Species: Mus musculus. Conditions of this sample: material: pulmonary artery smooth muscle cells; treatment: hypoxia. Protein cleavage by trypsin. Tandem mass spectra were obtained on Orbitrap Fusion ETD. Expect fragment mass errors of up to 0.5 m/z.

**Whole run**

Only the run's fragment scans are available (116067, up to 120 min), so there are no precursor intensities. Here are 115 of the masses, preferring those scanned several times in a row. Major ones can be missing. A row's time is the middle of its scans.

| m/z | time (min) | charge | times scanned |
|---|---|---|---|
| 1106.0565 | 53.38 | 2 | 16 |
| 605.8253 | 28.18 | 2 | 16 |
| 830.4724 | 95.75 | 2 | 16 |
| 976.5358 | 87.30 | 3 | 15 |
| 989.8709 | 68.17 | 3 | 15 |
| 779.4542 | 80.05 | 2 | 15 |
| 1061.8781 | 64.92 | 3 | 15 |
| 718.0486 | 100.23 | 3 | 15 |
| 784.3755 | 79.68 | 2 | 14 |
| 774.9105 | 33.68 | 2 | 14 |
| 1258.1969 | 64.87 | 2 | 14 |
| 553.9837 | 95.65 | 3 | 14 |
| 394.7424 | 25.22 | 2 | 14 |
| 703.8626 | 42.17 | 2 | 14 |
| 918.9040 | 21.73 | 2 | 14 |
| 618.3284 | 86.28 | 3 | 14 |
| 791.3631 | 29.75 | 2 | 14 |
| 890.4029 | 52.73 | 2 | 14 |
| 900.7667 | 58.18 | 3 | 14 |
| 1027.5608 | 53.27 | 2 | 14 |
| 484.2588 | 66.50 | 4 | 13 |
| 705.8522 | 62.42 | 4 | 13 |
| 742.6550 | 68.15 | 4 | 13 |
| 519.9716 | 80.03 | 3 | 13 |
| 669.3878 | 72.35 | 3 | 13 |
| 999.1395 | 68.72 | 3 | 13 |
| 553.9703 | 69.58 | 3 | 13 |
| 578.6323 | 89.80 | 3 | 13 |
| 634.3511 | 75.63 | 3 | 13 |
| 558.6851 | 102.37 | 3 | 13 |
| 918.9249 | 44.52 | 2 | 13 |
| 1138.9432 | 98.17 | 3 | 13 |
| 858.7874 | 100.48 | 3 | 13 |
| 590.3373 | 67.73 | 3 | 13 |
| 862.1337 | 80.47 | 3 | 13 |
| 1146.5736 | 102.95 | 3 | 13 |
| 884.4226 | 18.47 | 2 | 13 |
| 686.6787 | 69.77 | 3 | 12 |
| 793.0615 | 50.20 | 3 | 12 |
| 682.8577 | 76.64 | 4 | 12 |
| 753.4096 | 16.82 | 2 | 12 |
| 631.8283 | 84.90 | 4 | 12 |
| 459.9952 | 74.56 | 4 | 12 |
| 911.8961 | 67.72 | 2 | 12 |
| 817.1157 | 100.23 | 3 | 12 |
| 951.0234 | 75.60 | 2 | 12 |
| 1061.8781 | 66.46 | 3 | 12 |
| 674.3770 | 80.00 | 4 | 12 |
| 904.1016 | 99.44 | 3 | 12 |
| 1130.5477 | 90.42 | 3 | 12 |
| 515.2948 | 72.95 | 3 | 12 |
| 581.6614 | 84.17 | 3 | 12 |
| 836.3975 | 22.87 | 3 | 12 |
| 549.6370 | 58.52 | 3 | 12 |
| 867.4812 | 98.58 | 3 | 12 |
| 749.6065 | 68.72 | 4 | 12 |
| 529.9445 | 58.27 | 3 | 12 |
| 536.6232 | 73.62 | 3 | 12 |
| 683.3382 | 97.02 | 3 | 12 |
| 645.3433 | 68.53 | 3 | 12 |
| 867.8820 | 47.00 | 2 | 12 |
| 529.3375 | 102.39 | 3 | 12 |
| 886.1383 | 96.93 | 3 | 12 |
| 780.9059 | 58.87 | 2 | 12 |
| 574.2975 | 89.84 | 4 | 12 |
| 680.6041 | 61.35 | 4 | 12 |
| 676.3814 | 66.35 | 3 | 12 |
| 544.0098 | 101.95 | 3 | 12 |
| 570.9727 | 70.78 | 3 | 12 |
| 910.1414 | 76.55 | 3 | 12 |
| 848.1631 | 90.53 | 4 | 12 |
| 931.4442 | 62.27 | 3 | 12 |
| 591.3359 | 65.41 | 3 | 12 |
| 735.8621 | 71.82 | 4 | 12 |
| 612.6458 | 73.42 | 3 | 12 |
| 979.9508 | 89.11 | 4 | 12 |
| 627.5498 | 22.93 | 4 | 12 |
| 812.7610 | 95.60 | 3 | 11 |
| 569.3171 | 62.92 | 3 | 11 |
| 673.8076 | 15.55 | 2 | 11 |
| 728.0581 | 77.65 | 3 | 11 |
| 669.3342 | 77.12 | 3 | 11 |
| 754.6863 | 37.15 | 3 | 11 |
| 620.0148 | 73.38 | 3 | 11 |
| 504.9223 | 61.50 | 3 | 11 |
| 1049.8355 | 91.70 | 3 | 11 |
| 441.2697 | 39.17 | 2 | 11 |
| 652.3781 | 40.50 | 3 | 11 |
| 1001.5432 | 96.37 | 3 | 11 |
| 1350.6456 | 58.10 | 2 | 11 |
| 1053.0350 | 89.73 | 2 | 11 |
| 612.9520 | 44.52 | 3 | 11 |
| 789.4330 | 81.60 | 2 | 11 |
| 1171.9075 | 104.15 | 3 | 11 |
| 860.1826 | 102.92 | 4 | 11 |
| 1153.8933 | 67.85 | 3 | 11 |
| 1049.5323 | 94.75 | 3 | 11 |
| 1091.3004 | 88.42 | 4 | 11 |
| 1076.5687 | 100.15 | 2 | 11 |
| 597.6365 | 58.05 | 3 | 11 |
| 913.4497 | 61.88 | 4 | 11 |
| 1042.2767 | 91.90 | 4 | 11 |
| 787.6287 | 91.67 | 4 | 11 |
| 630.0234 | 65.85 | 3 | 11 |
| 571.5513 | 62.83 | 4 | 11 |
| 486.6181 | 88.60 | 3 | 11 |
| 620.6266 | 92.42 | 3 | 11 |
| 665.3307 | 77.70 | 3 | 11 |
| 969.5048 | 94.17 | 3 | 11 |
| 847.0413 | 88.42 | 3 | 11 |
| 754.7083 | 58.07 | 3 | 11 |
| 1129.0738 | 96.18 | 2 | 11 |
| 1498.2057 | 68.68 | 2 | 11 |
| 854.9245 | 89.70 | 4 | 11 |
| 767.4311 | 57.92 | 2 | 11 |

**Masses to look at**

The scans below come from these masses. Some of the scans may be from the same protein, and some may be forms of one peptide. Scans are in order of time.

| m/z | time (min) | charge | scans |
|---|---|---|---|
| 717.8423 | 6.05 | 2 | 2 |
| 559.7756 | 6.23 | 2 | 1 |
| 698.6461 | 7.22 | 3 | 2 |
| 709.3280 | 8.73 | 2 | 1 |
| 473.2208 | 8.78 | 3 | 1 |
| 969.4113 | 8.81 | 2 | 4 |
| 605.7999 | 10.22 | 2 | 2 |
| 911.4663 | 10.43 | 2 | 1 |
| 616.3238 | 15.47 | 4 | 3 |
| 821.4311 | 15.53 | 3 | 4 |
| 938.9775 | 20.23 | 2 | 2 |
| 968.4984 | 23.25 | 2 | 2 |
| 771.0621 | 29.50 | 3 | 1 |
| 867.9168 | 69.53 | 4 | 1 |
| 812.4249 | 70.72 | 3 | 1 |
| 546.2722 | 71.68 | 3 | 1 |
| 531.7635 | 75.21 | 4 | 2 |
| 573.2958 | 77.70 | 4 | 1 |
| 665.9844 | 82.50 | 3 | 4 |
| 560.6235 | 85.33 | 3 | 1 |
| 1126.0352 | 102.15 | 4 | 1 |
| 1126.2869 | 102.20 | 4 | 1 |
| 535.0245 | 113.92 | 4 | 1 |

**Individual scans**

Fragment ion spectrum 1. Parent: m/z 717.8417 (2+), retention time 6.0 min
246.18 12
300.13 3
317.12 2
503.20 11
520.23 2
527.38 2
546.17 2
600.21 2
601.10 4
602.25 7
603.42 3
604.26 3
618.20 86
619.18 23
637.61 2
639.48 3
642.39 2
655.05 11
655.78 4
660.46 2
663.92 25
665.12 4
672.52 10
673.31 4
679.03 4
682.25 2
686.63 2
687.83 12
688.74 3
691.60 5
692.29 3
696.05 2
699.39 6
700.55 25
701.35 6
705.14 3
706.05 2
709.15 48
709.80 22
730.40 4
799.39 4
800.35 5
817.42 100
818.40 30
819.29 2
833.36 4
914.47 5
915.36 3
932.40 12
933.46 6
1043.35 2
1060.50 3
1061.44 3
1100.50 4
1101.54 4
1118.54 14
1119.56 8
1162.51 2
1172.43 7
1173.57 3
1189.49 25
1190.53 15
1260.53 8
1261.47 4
Putative peptide: C(+57.02)RGEDSKVQEAR
How sure: very strong, 99%
Other contenders: -
Source protein: Phospholipid phosphatase 3 (Plpp3, Q99JY8)
Annotation: 246.18 [y2]; 602.25 [y5]; 730.40 [y6]; 817.42 [y7]; 1118.54 [y10]; 317.12 [b2]; 618.20 [b5]; 705.14 [b6]; 833.36 [b7]; 1060.50 [b9]; 1189.49 [b10]; 1260.53 [b11]; 799.39 [y7-H2O]; 800.35 [y7-NH3]; 1100.50 [y10-H2O]; 300.13 [b2-NH3]; 600.21 [b5-H2O]; 601.10 [b5-NH3]; 1172.43 [b10-NH3]; 503.20 [b4 or y4]; 932.40 [y8 or b8]; 709.15 [p-H2O²⁺]; 709.80 [p-NH3²⁺]; 603.42 [y5 M+1]; 619.18 [b5 M+1]; 818.40 [y7 M+1]; 1119.56 [y10 M+1]; 1173.57 [b10-NH3 M+1]; 1190.53 [b10 M+1]; 1261.47 [b11 M+1]

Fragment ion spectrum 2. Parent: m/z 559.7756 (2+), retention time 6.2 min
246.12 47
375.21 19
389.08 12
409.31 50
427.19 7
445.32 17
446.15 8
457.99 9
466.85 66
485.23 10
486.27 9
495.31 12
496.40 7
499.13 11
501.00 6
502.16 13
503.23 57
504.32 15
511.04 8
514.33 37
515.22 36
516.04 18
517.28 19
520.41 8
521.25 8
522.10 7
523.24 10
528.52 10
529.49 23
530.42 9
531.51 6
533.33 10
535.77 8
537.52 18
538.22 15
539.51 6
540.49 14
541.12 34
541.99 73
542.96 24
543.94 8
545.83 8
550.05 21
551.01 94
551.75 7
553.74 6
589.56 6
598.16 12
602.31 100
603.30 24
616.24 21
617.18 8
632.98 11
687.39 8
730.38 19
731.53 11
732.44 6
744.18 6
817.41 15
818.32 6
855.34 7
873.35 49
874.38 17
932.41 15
Compared with scan 1, this peptide measures about 316.13 Da lighter. Shared peaks include that scan's y2, y5, y6 and y7. Moved by the same mass: scan 1's b6 to 389.08 (b4 here), b7 to 517.28 (b5 here), b9 to 744.18 (b7 here), b10 to 873.35 (b8 here).
Putative peptide: GEDSKVQEAR
How sure: very strong, 99%
Other contenders: -
Source protein: Phospholipid phosphatase 3 (Plpp3, Q99JY8)
Annotation: 246.12 [y2]; 375.21 [y3]; 503.23 [y4]; 602.31 [y5]; 730.38 [y6]; 817.41 [y7]; 409.31 [y7²⁺]; 932.41 [y8]; 466.85 [y8²⁺]; 389.08 [b4]; 517.28 [b5]; 616.24 [b6]; 744.18 [b7]; 873.35 [b8]; 485.23 [y4-H2O]; 499.13 [b5-H2O]; 598.16 [b6-H2O]; 855.34 [b8-H2O]; 551.01 [p-H2O²⁺]; 504.32 [y4 M+1]; 603.30 [y5 M+1]; 617.18 [b6 M+1]; 731.53 [y6 M+1]; 818.32 [y7 M+1]; 874.38 [b8 M+1]

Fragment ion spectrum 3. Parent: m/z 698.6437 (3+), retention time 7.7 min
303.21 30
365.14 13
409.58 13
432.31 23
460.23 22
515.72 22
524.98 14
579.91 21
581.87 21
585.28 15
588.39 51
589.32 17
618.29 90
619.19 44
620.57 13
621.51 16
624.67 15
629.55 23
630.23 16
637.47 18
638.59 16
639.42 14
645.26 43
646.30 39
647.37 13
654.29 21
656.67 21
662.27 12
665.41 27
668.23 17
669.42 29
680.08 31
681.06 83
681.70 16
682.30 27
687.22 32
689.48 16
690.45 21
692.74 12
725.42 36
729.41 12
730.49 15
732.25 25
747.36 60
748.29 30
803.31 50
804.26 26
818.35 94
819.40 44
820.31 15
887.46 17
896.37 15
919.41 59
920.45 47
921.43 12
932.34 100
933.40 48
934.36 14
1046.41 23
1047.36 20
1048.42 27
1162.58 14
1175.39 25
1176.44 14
Putative peptide: RMQNDSAENETAEGEEKR
How sure: very strong, 99%
Other contenders: -
Source protein: Caldesmon 1 (Cald1, E9QA16)
Annotation: 303.21 [y2]; 432.31 [y3]; 618.29 [y5]; 747.36 [y6]; 818.35 [y7]; 919.41 [y8]; 460.23 [y8²⁺]; 1048.42 [y9]; 524.98 [y9²⁺]; 1162.58 [y10]; 581.87 [y10²⁺]; 681.70 [y12²⁺]; 725.42 [y13²⁺]; 645.26 [b5]; 732.25 [b6]; 803.31 [b7]; 932.34 [b8]; 1046.41 [b9]; 1175.39 [b10]; 588.39 [b10²⁺]; 896.37 [b16²⁺]; 665.41 [b12-H2O²⁺]; 887.46 [b16-H2O²⁺]; 692.74 [p-H2O³⁺]; 619.19 [y5 M+1]; 748.29 [y6 M+1]; 804.26 [b7 M+1]; 819.40 [y7 M+1]; 933.40 [b8 M+1]; 1176.44 [b10 M+1]

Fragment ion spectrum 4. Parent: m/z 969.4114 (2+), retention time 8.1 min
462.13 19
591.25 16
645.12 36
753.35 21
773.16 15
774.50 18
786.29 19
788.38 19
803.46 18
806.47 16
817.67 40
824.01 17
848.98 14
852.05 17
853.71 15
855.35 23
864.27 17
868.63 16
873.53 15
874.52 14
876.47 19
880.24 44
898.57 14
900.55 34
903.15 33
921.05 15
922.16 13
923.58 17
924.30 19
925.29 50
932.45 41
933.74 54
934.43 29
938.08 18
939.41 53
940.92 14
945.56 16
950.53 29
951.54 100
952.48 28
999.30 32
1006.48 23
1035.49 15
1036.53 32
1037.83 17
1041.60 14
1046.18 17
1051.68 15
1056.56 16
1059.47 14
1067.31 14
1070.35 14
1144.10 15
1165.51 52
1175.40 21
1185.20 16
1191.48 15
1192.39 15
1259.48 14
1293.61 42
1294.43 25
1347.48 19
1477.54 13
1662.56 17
Compared with scan 3, this peptide measures about 156.10 Da lighter. The peaks in common include that scan's b5, b7, b8 and b10. Moved by the same mass: scan 3's y5 to 462.13 (y4 here), y6 to 591.25 (y5 here), y10 to 1006.48 (y9 here).
Putative peptide: RMQNDSAENETAEGEEK
How sure: very strong, 99%
Other contenders: -
Source protein: Caldesmon 1 (Cald1, E9QA16)
Annotation: 462.13 [y4]; 591.25 [y5]; 1006.48 [y9]; 1293.61 [y12]; 645.12 [b5]; 803.46 [b7]; 932.45 [b8]; 1175.40 [b10]; 1347.48 [b12]; 1662.56 [b15]; 786.29 [b7-NH3]; 1259.48 [b11-NH3]; 1294.43 [y12 M+1]

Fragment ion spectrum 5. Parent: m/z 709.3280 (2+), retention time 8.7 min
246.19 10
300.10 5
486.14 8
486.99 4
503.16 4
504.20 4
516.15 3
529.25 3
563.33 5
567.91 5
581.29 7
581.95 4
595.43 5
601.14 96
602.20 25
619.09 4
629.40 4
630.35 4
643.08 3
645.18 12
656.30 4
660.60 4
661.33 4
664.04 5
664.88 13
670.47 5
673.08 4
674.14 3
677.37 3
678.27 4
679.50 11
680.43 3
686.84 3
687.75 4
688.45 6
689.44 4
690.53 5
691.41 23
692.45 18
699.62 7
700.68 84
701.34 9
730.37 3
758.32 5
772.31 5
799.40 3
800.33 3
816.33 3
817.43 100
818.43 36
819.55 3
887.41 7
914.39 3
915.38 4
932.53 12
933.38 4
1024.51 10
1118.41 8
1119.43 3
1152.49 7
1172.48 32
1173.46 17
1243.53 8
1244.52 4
Against scan 1, the neutral mass is about 17.03 Da lighter. Recurring here: that scan's y2, y6, y7 and y10. Moved by the same mass: that scan's b2 to 300.10, b5 to 601.14, b7 to 816.33, b10 to 1172.48, b11 to 1243.53.
Putative peptide: C(+39.99)RGEDSKVQEAR
How sure: moderate, 75%
Other contenders: -
Source protein: Phospholipid phosphatase 3 (Plpp3, Q99JY8), if the peptide is right
Annotation: 246.19 [y2]; 503.16 [y4]; 730.37 [y6]; 817.43 [y7]; 932.53 [y8]; 1118.41 [y10]; 300.10 [b2]; 486.14 [b4]; 601.14 [b5]; 816.33 [b7]; 915.38 [b8]; 1172.48 [b10]; 1243.53 [b11]; 914.39 [y8-H2O]; 887.41 [a8]; 700.68 [p-H2O²⁺]; 486.99 [b4 M+1]; 818.43 [y7 M+1]; 933.38 [y8 M+1]; 1119.43 [y10 M+1]; 1173.46 [b10 M+1]; 1244.52 [b11 M+1]

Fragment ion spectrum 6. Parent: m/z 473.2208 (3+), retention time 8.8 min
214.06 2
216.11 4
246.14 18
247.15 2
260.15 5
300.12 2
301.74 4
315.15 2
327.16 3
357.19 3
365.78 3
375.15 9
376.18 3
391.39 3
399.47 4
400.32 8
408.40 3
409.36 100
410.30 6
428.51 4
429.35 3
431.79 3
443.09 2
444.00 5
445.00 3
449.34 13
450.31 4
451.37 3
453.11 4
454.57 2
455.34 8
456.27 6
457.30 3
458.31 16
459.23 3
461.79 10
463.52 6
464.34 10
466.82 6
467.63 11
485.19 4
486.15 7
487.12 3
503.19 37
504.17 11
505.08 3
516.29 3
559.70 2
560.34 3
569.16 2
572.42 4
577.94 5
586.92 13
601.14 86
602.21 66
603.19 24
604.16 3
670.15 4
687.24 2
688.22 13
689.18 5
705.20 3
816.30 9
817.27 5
Relative to scan 1, the neutral mass is about 17.03 Da lighter. The peaks in common include that scan's y2. Moved by the same mass: scan 1's b2 to 300.12, b5 to 601.14, b6 to 688.22, b7 to 816.30.
Putative peptide: C(+39.99)RGEDSKVQEAR
How sure: moderate, 70%
Other contenders: -
Source protein: Phospholipid phosphatase 3 (Plpp3, Q99JY8), if the peptide is right
Annotation: 246.14 [y2]; 375.15 [y3]; 503.19 [y4]; 409.36 [y7²⁺]; 559.70 [y10²⁺]; 300.12 [b2]; 601.14 [b5]; 688.22 [b6]; 816.30 [b7]; 458.31 [b8²⁺]; 586.92 [b10²⁺]; 485.19 [y4-H2O]; 449.34 [b8-H2O²⁺]; 376.18 [y3 M+1]; 504.17 [y4 M+1]; 689.18 [b6 M+1]; 817.27 [b7 M+1]

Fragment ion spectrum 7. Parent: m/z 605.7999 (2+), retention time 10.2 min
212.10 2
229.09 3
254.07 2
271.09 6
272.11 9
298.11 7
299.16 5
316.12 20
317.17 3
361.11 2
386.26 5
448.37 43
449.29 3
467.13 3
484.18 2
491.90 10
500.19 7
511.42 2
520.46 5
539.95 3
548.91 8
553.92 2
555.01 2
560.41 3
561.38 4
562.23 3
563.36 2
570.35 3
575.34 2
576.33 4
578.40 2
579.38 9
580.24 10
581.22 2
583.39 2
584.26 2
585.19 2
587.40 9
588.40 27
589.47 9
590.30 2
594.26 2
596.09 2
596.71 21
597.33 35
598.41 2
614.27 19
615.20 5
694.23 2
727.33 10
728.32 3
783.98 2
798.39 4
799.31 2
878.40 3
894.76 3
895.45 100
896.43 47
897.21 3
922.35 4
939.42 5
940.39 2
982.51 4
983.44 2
Putative peptide: NGGSPALNNNPR
How sure: very strong, 99%
Other contenders: -
Source protein: Phospholipid phosphatase 3 (Plpp3, Q99JY8)
Annotation: 272.11 [y2]; 386.26 [y3]; 500.19 [y4]; 614.27 [y5]; 727.33 [y6]; 798.39 [y7]; 895.45 [y8]; 448.37 [y8²⁺]; 982.51 [y9]; 491.90 [y9²⁺]; 548.91 [y11²⁺]; 229.09 [b3]; 316.12 [b4]; 484.18 [b6]; 939.42 [b10]; 878.40 [y8-NH3]; 212.10 [b3-NH3]; 298.11 [b4-H2O]; 467.13 [b6-NH3]; 579.38 [b7-H2O]; 580.24 [b7-NH3]; 694.23 [b8-NH3]; 922.35 [b10-NH3]; 596.71 [p-H2O²⁺]; 581.22 [b7-NH3 M+1]; 615.20 [y5 M+1]; 728.32 [y6 M+1]; 799.31 [y7 M+1]; 896.43 [y8 M+1]; 940.39 [b10 M+1]; 983.44 [y9 M+1]

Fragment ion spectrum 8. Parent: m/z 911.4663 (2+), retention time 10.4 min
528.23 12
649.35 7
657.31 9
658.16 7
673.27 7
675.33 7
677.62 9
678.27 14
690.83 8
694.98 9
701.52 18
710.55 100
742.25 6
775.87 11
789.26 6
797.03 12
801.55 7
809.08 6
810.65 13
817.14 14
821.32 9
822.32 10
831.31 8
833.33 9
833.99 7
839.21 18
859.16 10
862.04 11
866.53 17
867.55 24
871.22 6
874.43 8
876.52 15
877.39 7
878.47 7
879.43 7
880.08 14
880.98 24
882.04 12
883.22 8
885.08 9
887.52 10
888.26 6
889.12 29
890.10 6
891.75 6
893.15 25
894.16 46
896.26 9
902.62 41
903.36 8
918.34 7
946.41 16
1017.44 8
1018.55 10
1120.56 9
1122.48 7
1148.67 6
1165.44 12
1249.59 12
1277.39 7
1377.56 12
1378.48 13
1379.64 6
Putative peptide: VEFWSPAERTGTGTKR
How sure: strong, 90%
Other contenders: -
Source protein: Gamma-soluble NSF attachment protein (Napg, D3Z4B2)
Annotation: 876.52 [y8]; 862.04 [y15²⁺]; 649.35 [b5]; 817.14 [b7]; 946.41 [b8]; 789.26 [a7]; 918.34 [a8]; 902.62 [p-H2O²⁺]; 877.39 [y8 M+1]

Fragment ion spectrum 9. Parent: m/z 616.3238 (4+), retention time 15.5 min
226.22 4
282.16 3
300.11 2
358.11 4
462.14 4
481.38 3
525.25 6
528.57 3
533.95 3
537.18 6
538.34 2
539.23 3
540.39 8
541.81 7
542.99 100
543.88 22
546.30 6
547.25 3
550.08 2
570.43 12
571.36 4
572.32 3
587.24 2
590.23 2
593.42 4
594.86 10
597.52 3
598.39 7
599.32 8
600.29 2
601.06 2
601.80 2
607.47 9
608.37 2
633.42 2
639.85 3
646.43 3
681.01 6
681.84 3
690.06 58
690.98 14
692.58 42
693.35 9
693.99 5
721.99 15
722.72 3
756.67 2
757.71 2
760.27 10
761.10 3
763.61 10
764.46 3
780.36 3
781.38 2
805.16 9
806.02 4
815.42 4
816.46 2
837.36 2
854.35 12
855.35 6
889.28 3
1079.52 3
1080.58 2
Putative peptide: SPDGNKSPAPKPSDLRPGDVSGKR
How sure: very strong, 99%
Other contenders: -
Source protein: Caldesmon 1 (Cald1, E9QA16)
Annotation: 546.30 [y5]; 815.42 [y8]; 542.99 [y10²⁺]; 692.58 [y13²⁺]; 805.16 [y15²⁺]; 721.99 [y21³⁺]; 760.27 [y22³⁺]; 300.11 [b3]; 599.32 [b6]; 854.35 [b9]; 1079.52 [b11]; 540.39 [b11²⁺]; 690.06 [b14²⁺]; 763.61 [b23³⁺]; 282.16 [b3-H2O]; 837.36 [b9-NH3]; 547.25 [y5 M+1]; 816.46 [y8 M+1]; 855.35 [b9 M+1]

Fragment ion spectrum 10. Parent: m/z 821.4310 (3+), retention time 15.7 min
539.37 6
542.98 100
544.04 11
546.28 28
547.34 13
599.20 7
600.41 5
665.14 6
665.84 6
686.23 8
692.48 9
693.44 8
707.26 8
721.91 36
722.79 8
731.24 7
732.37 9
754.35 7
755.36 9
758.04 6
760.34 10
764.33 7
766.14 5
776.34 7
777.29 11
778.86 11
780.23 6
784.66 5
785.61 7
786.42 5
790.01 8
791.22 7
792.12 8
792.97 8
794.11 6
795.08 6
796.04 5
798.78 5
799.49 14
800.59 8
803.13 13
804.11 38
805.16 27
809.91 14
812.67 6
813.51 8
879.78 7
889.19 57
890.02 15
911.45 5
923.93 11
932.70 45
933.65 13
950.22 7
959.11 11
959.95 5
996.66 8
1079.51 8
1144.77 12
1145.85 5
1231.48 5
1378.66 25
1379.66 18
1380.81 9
The same neutral mass as scan 9, in a different charge state and at about the same time. The peaks in common include that scan's b6, b11, y5, y10²⁺, y13²⁺, y21³⁺ and y22³⁺.
Putative peptide: SPDGNKSPAPKPSDLRPGDVSGKR
How sure: strong, 90%
Other contenders: -
Source protein: Caldesmon 1 (Cald1, E9QA16)
Annotation: 546.28 [y5]; 542.98 [y10²⁺]; 692.48 [y13²⁺]; 889.19 [y17²⁺]; 932.70 [y18²⁺]; 996.66 [y19²⁺]; 721.91 [y21³⁺]; 760.34 [y22³⁺]; 599.20 [b6]; 686.23 [b7]; 1079.51 [b11]; 1378.66 [b14]; 959.11 [b19²⁺]; 1144.77 [b23²⁺]; 755.36 [a8]; 547.34 [y5 M+1]; 1379.66 [b14 M+1]

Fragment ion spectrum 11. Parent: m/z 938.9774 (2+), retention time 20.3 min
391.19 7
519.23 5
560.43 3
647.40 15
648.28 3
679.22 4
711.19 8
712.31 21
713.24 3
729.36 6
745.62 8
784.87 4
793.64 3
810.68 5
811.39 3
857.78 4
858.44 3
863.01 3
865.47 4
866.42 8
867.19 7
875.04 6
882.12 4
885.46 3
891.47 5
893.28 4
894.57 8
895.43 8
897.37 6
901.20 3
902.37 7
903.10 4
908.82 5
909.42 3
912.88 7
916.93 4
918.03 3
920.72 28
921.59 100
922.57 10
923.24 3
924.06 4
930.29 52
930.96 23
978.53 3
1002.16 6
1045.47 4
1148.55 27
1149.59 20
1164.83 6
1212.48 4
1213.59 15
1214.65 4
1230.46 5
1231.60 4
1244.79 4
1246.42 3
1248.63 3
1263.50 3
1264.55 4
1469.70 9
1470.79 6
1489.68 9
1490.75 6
Putative peptide: QKMPEDGLSEDKKPFK
How sure: very strong, 99%
Other contenders: -
Source protein: Caldesmon 1 (Cald1, E9QA16)
Annotation: 391.19 [y3]; 519.23 [y4]; 647.40 [y5]; 891.47 [y7]; 978.53 [y8]; 1148.55 [y10]; 1489.68 [y13]; 875.04 [y15²⁺]; 729.36 [b6]; 1230.46 [b11]; 711.19 [b6-H2O]; 712.31 [b6-NH3]; 1212.48 [b11-H2O]; 1213.59 [b11-NH3]; 1469.70 [b13-NH3]; 930.29 [p-H2O²⁺]; 930.96 [p-NH3²⁺]; 648.28 [y5 M+1]; 713.24 [b6-NH3 M+1]; 1149.59 [y10 M+1]; 1214.65 [b11-NH3 M+1]; 1231.60 [b11 M+1]; 1470.79 [b13-NH3 M+1]; 1490.75 [y13 M+1]

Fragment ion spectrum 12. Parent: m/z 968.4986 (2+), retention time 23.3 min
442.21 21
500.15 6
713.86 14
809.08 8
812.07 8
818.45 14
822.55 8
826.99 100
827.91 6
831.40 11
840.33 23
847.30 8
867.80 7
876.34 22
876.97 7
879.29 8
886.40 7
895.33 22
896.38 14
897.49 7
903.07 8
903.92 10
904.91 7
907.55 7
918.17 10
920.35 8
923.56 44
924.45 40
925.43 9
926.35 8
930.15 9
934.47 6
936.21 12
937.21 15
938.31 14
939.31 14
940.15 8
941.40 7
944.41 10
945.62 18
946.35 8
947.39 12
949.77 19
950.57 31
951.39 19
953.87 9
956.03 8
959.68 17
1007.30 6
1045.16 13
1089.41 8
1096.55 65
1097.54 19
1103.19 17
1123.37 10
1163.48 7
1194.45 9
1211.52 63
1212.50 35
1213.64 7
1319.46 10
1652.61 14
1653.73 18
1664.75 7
Compared with scan 7, the neutral mass is about 725.40 Da heavier. Shared peaks include that scan's y4 and y8. Moved by the same mass: scan 7's b10 to 1664.75 (b17 here).
Putative peptide: AIVPESKN(+0.98)GGSPALNNNPR
How sure: very strong, 98%
Other contenders: -
Source protein: Phospholipid phosphatase 3 (Plpp3, Q99JY8)
Annotation: 500.15 [y4]; 895.33 [y8]; 1096.55 [y11]; 1211.52 [y12]; 713.86 [y14²⁺]; 1652.61 [y16]; 826.99 [y16²⁺]; 876.34 [y17²⁺]; 840.33 [b8]; 1664.75 [b17]; 1194.45 [y12-NH3]; 879.29 [b9-H2O]; 959.68 [p-H2O²⁺]; 896.38 [y8 M+1]; 1097.54 [y11 M+1]; 1212.50 [y12 M+1]; 1653.73 [y16 M+1]

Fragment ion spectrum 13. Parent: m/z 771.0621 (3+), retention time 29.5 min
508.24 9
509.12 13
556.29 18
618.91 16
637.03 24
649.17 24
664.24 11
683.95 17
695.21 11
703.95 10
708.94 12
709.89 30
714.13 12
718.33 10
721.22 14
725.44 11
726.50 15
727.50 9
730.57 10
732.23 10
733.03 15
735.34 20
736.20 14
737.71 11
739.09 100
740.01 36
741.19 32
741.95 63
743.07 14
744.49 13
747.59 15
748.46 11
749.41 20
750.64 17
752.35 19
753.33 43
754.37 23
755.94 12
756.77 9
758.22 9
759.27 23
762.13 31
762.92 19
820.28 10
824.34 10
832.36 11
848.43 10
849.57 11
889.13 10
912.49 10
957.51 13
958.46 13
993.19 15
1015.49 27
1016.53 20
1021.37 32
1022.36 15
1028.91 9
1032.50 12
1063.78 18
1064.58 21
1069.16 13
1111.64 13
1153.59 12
Putative peptide: AIAAAHTYLLKHPDDEMMKR
How sure: very strong, 99%
Other contenders: -
Source protein: Cartilage-associated protein (Crtap, Q9CYD3)
Annotation: 1021.37 [y8]; 889.13 [y14²⁺]; 957.51 [y15²⁺]; 993.19 [y16²⁺]; 912.49 [b9]; 1153.59 [b11]; 1069.16 [b19²⁺]; 1022.36 [y8 M+1]

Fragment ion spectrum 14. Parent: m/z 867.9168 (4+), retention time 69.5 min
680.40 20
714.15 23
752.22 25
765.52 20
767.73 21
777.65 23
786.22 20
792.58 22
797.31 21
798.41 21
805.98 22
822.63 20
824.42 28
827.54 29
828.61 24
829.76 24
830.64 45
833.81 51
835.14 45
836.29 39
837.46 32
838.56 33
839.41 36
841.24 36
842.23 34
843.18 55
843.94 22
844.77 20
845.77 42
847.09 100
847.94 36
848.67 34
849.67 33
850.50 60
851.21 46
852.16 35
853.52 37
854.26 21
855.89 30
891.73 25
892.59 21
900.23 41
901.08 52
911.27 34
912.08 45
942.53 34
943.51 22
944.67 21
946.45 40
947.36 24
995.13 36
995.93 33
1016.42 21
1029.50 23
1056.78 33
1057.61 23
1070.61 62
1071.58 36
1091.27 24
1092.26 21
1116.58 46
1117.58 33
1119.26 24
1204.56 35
Putative peptide: LGEGQFGEVHLC(+57.02)EVEDPQDLVSSDFPISVHK at M+1
How sure: very strong, 98%
Other contenders: -
Source protein: Epithelial discoidin domain-containing receptor 1 (Ddr1, Q03146)
Annotation: 680.40 [y6]; 827.54 [y7]; 942.53 [y8]; 1029.50 [y9]; 1116.58 [y10]; 835.14 [y15²⁺]; 843.18 [b15²⁺]; 1070.61 [b19²⁺]; 943.51 [y8 M+1]; 1117.58 [y10 M+1]

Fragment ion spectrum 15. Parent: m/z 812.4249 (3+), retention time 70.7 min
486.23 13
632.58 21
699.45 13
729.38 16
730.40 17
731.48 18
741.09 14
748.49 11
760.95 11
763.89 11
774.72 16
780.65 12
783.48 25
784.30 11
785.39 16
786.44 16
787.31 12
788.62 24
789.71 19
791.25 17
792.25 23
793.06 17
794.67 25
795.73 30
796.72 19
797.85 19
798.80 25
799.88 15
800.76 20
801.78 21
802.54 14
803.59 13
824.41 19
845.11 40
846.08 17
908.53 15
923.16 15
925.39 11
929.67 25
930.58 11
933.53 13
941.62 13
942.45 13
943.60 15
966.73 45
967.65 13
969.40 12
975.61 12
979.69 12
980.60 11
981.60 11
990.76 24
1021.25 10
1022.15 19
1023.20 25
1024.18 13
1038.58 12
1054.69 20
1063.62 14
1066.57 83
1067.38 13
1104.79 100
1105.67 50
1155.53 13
Putative peptide: QVYLSRPPAC(+57.02)PQTLYELMLR
How sure: very strong, 98%
Other contenders: -
Source protein: Epithelial discoidin domain-containing receptor 1 (Ddr1, Q03146)
Annotation: 824.41 [y6]; 1038.58 [y8]; 632.58 [y10²⁺]; 845.11 [y14²⁺]; 923.16 [y15²⁺]; 966.73 [y16²⁺]; 1023.20 [y17²⁺]; 1104.79 [y18²⁺]; 941.62 [b8]; 699.45 [b12²⁺]; 486.23 [b4-H2O]; 729.38 [b6-H2O]; 730.40 [b6-NH3]

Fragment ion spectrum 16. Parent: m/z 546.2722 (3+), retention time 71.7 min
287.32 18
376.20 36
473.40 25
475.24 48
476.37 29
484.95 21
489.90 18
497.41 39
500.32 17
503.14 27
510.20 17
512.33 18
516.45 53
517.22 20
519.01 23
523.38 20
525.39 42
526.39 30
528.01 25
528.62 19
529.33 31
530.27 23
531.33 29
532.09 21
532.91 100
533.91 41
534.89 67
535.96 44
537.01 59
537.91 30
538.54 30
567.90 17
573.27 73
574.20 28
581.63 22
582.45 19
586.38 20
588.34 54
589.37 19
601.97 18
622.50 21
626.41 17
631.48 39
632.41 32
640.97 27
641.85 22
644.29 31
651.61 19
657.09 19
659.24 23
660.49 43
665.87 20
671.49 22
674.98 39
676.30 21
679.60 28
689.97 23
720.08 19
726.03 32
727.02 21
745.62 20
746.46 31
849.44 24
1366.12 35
Putative peptide: ADMGGAATICSAIVSAAK
How sure: very strong, 99%
Other contenders: -
Source protein: Cytosol aminopeptidase (Lap3, Q9CPY7)
Annotation: 376.20 [y4]; 475.24 [y5]; 588.34 [y6]; 659.24 [y7]; 746.46 [y8]; 849.44 [y9]; 567.90 [y12²⁺]; 660.49 [y15²⁺]; 726.03 [y16²⁺]; 503.14 [b6]; 489.90 [b11²⁺]; 525.39 [b12²⁺]; 581.63 [b13²⁺]; 631.48 [b14²⁺]; 674.98 [b15²⁺]; 523.38 [y11-H2O²⁺]; 516.45 [b12-H2O²⁺]; 622.50 [b14-H2O²⁺]; 665.87 [b15-H2O²⁺]; 589.37 [y6 M+1]

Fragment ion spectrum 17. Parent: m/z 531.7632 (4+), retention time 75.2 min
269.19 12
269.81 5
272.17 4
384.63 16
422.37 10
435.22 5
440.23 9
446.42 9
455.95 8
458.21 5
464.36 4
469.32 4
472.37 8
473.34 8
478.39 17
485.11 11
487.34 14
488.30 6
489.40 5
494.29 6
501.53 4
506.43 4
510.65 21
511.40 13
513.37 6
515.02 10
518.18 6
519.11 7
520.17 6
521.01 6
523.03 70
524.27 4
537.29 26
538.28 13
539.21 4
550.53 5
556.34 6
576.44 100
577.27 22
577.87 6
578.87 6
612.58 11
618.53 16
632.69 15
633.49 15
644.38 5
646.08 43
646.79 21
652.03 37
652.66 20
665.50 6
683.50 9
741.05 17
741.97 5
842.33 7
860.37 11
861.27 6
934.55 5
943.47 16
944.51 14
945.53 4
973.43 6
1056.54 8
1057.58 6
Putative peptide: GITWGEDTLMEYLENPKK
How sure: very strong, 99%
Other contenders: -
Source protein: Cytochrome c, somatic (Cycs, P62897)
Annotation: 446.42 [y7²⁺]; 576.44 [y9²⁺]; 384.63 [y9³⁺]; 632.69 [y10²⁺]; 422.37 [y10³⁺]; 683.50 [y11²⁺]; 741.05 [y12²⁺]; 537.29 [y13³⁺]; 618.53 [y15³⁺]; 652.03 [y16³⁺]; 272.17 [b3]; 458.21 [b4]; 644.38 [b6]; 860.37 [b8]; 973.43 [b9]; 469.32 [y4-NH3]; 646.08 [y16-H2O³⁺]; 440.23 [b4-H2O]; 842.33 [b8-H2O]; 478.39 [b9-H2O²⁺]; 487.34 [b9²⁺ or a5]; 861.27 [b8 M+1]

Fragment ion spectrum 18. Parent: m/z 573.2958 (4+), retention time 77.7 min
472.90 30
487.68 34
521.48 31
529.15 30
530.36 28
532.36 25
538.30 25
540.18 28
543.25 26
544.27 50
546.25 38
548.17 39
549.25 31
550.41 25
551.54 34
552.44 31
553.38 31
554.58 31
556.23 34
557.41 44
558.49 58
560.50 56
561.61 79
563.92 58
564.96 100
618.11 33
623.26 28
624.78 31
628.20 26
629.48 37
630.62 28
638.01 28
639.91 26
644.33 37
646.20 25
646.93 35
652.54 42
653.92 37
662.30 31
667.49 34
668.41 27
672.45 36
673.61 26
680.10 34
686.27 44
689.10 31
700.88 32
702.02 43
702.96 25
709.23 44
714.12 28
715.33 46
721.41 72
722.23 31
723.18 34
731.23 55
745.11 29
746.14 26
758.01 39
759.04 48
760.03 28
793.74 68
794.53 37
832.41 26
Putative peptide: none found

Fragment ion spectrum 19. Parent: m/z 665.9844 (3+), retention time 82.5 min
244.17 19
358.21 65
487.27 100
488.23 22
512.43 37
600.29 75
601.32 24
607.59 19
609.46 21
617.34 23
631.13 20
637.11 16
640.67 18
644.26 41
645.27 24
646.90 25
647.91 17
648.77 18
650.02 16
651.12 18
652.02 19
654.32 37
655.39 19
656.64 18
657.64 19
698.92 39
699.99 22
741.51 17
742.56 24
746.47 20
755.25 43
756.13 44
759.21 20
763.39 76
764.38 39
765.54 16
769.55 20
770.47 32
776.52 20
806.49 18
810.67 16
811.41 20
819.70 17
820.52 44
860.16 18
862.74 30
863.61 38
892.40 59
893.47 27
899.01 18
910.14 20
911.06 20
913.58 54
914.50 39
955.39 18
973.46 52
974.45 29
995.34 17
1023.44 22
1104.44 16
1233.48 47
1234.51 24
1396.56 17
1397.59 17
Against scan 17, the neutral mass is about 128.09 Da lighter. Shared peaks include scan 17's b6 and b9. Moved by the same mass, divided by the ion's charge: scan 17's y9²⁺ to 512.43 (y8²⁺ here).
Putative peptide: GITWGEDTLMEYLENPK
How sure: very strong, 99%
Other contenders: -
Source protein: Cytochrome c, somatic (Cycs, P62897)
Annotation: 358.21 [y3]; 487.27 [y4]; 600.29 [y5]; 763.39 [y6]; 892.40 [y7]; 1023.44 [y8]; 512.43 [y8²⁺]; 741.51 [y12²⁺]; 862.74 [y14²⁺]; 913.58 [y15²⁺]; 644.26 [b6]; 759.21 [b7]; 973.46 [b9]; 1104.44 [b10]; 1233.48 [b11]; 617.34 [b11²⁺]; 1396.56 [b12]; 698.92 [b12²⁺]; 755.25 [b13²⁺]; 819.70 [b14²⁺]; 955.39 [b9-H2O]; 244.17 [y2 or a3]; 488.23 [y4 M+1]; 601.32 [y5 M+1]; 764.38 [y6 M+1]; 893.47 [y7 M+1]; 974.45 [b9 M+1]; 1234.51 [b11 M+1]; 1397.59 [b12 M+1]

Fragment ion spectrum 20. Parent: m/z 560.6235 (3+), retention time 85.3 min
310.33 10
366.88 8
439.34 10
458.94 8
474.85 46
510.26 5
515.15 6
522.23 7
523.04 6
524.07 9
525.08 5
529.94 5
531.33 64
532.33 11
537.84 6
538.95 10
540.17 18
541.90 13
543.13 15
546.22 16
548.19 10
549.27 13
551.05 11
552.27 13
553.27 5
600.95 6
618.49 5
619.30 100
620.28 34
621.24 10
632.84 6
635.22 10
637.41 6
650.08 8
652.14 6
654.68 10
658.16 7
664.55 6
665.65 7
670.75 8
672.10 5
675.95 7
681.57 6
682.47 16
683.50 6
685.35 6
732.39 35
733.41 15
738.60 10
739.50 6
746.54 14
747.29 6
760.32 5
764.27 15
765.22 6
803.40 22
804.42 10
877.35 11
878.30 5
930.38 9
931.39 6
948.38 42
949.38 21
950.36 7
Putative peptide: TSISDMELALPDFLK
How sure: very strong, 99%
Other contenders: -
Source protein: Cartilage-associated protein (Crtap, Q9CYD3)
Annotation: 522.23 [y4]; 619.30 [y5]; 310.33 [y5²⁺]; 732.39 [y6]; 803.40 [y7]; 458.94 [y8²⁺]; 746.54 [y13²⁺]; 635.22 [b6]; 764.27 [b7]; 877.35 [b8]; 439.34 [b8²⁺]; 948.38 [b9]; 474.85 [b9²⁺]; 531.33 [b10²⁺]; 930.38 [b9-H2O]; 620.28 [y5 M+1]; 733.41 [y6 M+1]; 765.22 [b7 M+1]; 804.42 [y7 M+1]; 878.30 [b8 M+1]; 931.39 [b9-H2O M+1]; 949.38 [b9 M+1]

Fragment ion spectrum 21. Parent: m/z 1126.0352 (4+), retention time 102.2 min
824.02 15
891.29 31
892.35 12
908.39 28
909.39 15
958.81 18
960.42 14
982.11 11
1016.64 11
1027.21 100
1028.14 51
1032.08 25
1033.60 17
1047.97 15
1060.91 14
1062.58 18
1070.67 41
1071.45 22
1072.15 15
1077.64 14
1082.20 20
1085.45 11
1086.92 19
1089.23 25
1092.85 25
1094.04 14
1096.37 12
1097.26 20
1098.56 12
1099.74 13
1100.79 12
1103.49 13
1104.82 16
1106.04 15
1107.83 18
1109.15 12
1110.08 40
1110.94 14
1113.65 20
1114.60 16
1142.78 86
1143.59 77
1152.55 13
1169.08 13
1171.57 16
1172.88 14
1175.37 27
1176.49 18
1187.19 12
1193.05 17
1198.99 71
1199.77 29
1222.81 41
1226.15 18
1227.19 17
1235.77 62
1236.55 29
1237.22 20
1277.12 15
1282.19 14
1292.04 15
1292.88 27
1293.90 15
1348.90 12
Putative peptide: NSIDDEYAPAVFQLNQLLWGSSPSGFMQWRPVAFSEEER
How sure: strong, 90%
Other contenders: -
Source protein: Glycosylated lysosomal membrane protein (Glmp, Q9JHJ3)
Annotation: 1027.21 [y17²⁺]; 1070.67 [y18²⁺]; 1235.77 [y21²⁺]; 1348.90 [y23²⁺]; 1198.99 [y31³⁺]; 908.39 [b8]; 891.29 [b8-NH3]; 1142.78 [y20²⁺ or y29³⁺]; 892.35 [b8-NH3 M+1]; 909.39 [b8 M+1]

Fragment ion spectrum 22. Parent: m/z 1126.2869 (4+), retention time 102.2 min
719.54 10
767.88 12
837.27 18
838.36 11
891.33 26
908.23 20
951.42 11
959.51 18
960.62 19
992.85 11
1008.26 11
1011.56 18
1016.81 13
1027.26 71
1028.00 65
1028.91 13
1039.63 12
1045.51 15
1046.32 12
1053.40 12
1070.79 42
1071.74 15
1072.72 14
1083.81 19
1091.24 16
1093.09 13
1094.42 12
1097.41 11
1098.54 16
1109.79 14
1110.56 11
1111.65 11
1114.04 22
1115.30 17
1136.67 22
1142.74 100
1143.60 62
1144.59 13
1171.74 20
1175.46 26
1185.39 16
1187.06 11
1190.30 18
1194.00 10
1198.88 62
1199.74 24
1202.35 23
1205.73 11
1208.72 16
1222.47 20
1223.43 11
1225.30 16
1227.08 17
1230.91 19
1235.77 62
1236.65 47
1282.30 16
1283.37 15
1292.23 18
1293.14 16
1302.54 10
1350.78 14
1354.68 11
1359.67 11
Putative peptide: NSIDDEYAPAVFQLNQLLWGSSPSGFMQWRPVAFSEEER at M+1
How sure: very weak, 35%
Other contenders: -
Source protein: Glycosylated lysosomal membrane protein (Glmp, Q9JHJ3), if the peptide is right
Annotation: 1027.26 [y17²⁺]; 1070.79 [y18²⁺]; 1114.04 [y19²⁺]; 1235.77 [y21²⁺]; 1292.23 [y22²⁺]; 1198.88 [y31³⁺]; 837.27 [b7]; 908.23 [b8]; 1175.46 [b11]; 1225.30 [b22²⁺]; 891.33 [b8-NH3]; 1109.79 [b19²⁺ or y28³⁺]; 1142.74 [y20²⁺ or y29³⁺]; 838.36 [b7 M+1]

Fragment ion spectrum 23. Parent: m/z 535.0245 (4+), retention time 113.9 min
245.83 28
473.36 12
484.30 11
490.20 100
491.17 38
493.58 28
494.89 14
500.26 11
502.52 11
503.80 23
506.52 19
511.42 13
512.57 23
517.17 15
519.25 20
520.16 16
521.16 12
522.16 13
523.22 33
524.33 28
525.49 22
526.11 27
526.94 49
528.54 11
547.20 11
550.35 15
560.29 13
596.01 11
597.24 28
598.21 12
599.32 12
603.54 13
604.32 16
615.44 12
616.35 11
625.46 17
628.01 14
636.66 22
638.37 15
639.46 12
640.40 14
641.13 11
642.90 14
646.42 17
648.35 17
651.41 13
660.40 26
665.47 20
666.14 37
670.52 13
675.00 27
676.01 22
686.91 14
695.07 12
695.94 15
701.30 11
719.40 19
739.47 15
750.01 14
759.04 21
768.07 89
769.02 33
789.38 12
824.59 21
Putative peptide: SVHITFSSFENVEGLPAFR
How sure: strong, 90%
Other contenders: -
Source protein: Lysosome membrane protein 2 (Scarb2, O35114)
Annotation: 490.20 [y4]; 603.54 [y5]; 660.40 [y6]; 789.38 [y7]; 503.80 [b9²⁺]; 625.46 [b11²⁺]; 739.47 [b13²⁺]; 768.07 [b14²⁺]; 824.59 [b15²⁺]; 491.17 [y4 M+1]

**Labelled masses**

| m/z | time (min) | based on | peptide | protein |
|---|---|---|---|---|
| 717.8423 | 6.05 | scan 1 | C(+57.02)RGEDSKVQEAR | Plpp3 |
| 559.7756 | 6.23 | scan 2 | GEDSKVQEAR | Plpp3 |
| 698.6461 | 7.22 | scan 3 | RMQNDSAENETAEGEEKR | Cald1 |
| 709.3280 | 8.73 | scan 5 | C(+39.99)RGEDSKVQEAR (uncertain) | Plpp3, if the peptide is right |
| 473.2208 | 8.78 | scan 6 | C(+39.99)RGEDSKVQEAR (uncertain) | Plpp3, if the peptide is right |
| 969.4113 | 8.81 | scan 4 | RMQNDSAENETAEGEEK | Cald1 |
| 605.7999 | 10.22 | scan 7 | NGGSPALNNNPR | Plpp3 |
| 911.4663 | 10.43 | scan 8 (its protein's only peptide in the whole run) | VEFWSPAERTGTGTKR | Napg (rests on one peptide) |
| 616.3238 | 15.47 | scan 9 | SPDGNKSPAPKPSDLRPGDVSGKR | Cald1 |
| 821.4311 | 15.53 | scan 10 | SPDGNKSPAPKPSDLRPGDVSGKR | Cald1 |
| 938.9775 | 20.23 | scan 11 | QKMPEDGLSEDKKPFK | Cald1 |
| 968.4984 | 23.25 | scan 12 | AIVPESKN(+0.98)GGSPALNNNPR | Plpp3 |
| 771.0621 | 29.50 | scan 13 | AIAAAHTYLLKHPDDEMMKR | Crtap |
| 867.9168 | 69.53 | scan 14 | LGEGQFGEVHLC(+57.02)EVEDPQDLVSSDFPISVHK at M+1 | Ddr1 |
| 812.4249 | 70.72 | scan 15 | QVYLSRPPAC(+57.02)PQTLYELMLR | Ddr1 |
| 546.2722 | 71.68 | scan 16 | ADMGGAATICSAIVSAAK | Lap3 |
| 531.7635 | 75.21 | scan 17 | GITWGEDTLMEYLENPKK | Cycs |
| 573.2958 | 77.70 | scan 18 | unknown | - |
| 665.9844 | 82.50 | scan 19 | GITWGEDTLMEYLENPK | Cycs |
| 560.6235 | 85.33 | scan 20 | TSISDMELALPDFLK | Crtap |
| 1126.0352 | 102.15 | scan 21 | NSIDDEYAPAVFQLNQLLWGSSPSGFMQWRPVAFSEEER | Glmp |
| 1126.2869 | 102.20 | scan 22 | NSIDDEYAPAVFQLNQLLWGSSPSGFMQWRPVAFSEEER at M+1 (only a guess) | Glmp, if the peptide is right |
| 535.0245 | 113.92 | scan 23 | SVHITFSSFENVEGLPAFR | Scarb2 |

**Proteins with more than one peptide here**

- Scans 1, 2, 7 and 12: 4 peptides of Phospholipid phosphatase 3 (Plpp3, Q99JY8). These scans cover residues 9-27 and 182-193 of its 312 residues. Scans 5 and 6 may belong here too.
- Scans 3, 4, 9, 10 and 11: 4 peptides of Caldesmon 1 (Cald1, E9QA16). These scans cover residues 136-153, 364-379 and 496-519 of its 536 residues.
- Scans 13 and 20: 2 peptides of Cartilage-associated protein (Crtap, Q9CYD3). These scans cover residues 163-182 and 223-237 of its 400 residues.
- Scans 14 and 15: 2 peptides of Epithelial discoidin domain-containing receptor 1 (Ddr1, Q03146). These scans cover residues 614-644 and 865-884 of its 911 residues.
- Scans 17 and 19: 2 peptides of Cytochrome c, somatic (Cycs, P62897). These scans cover residues 57-74 of its 105 residues.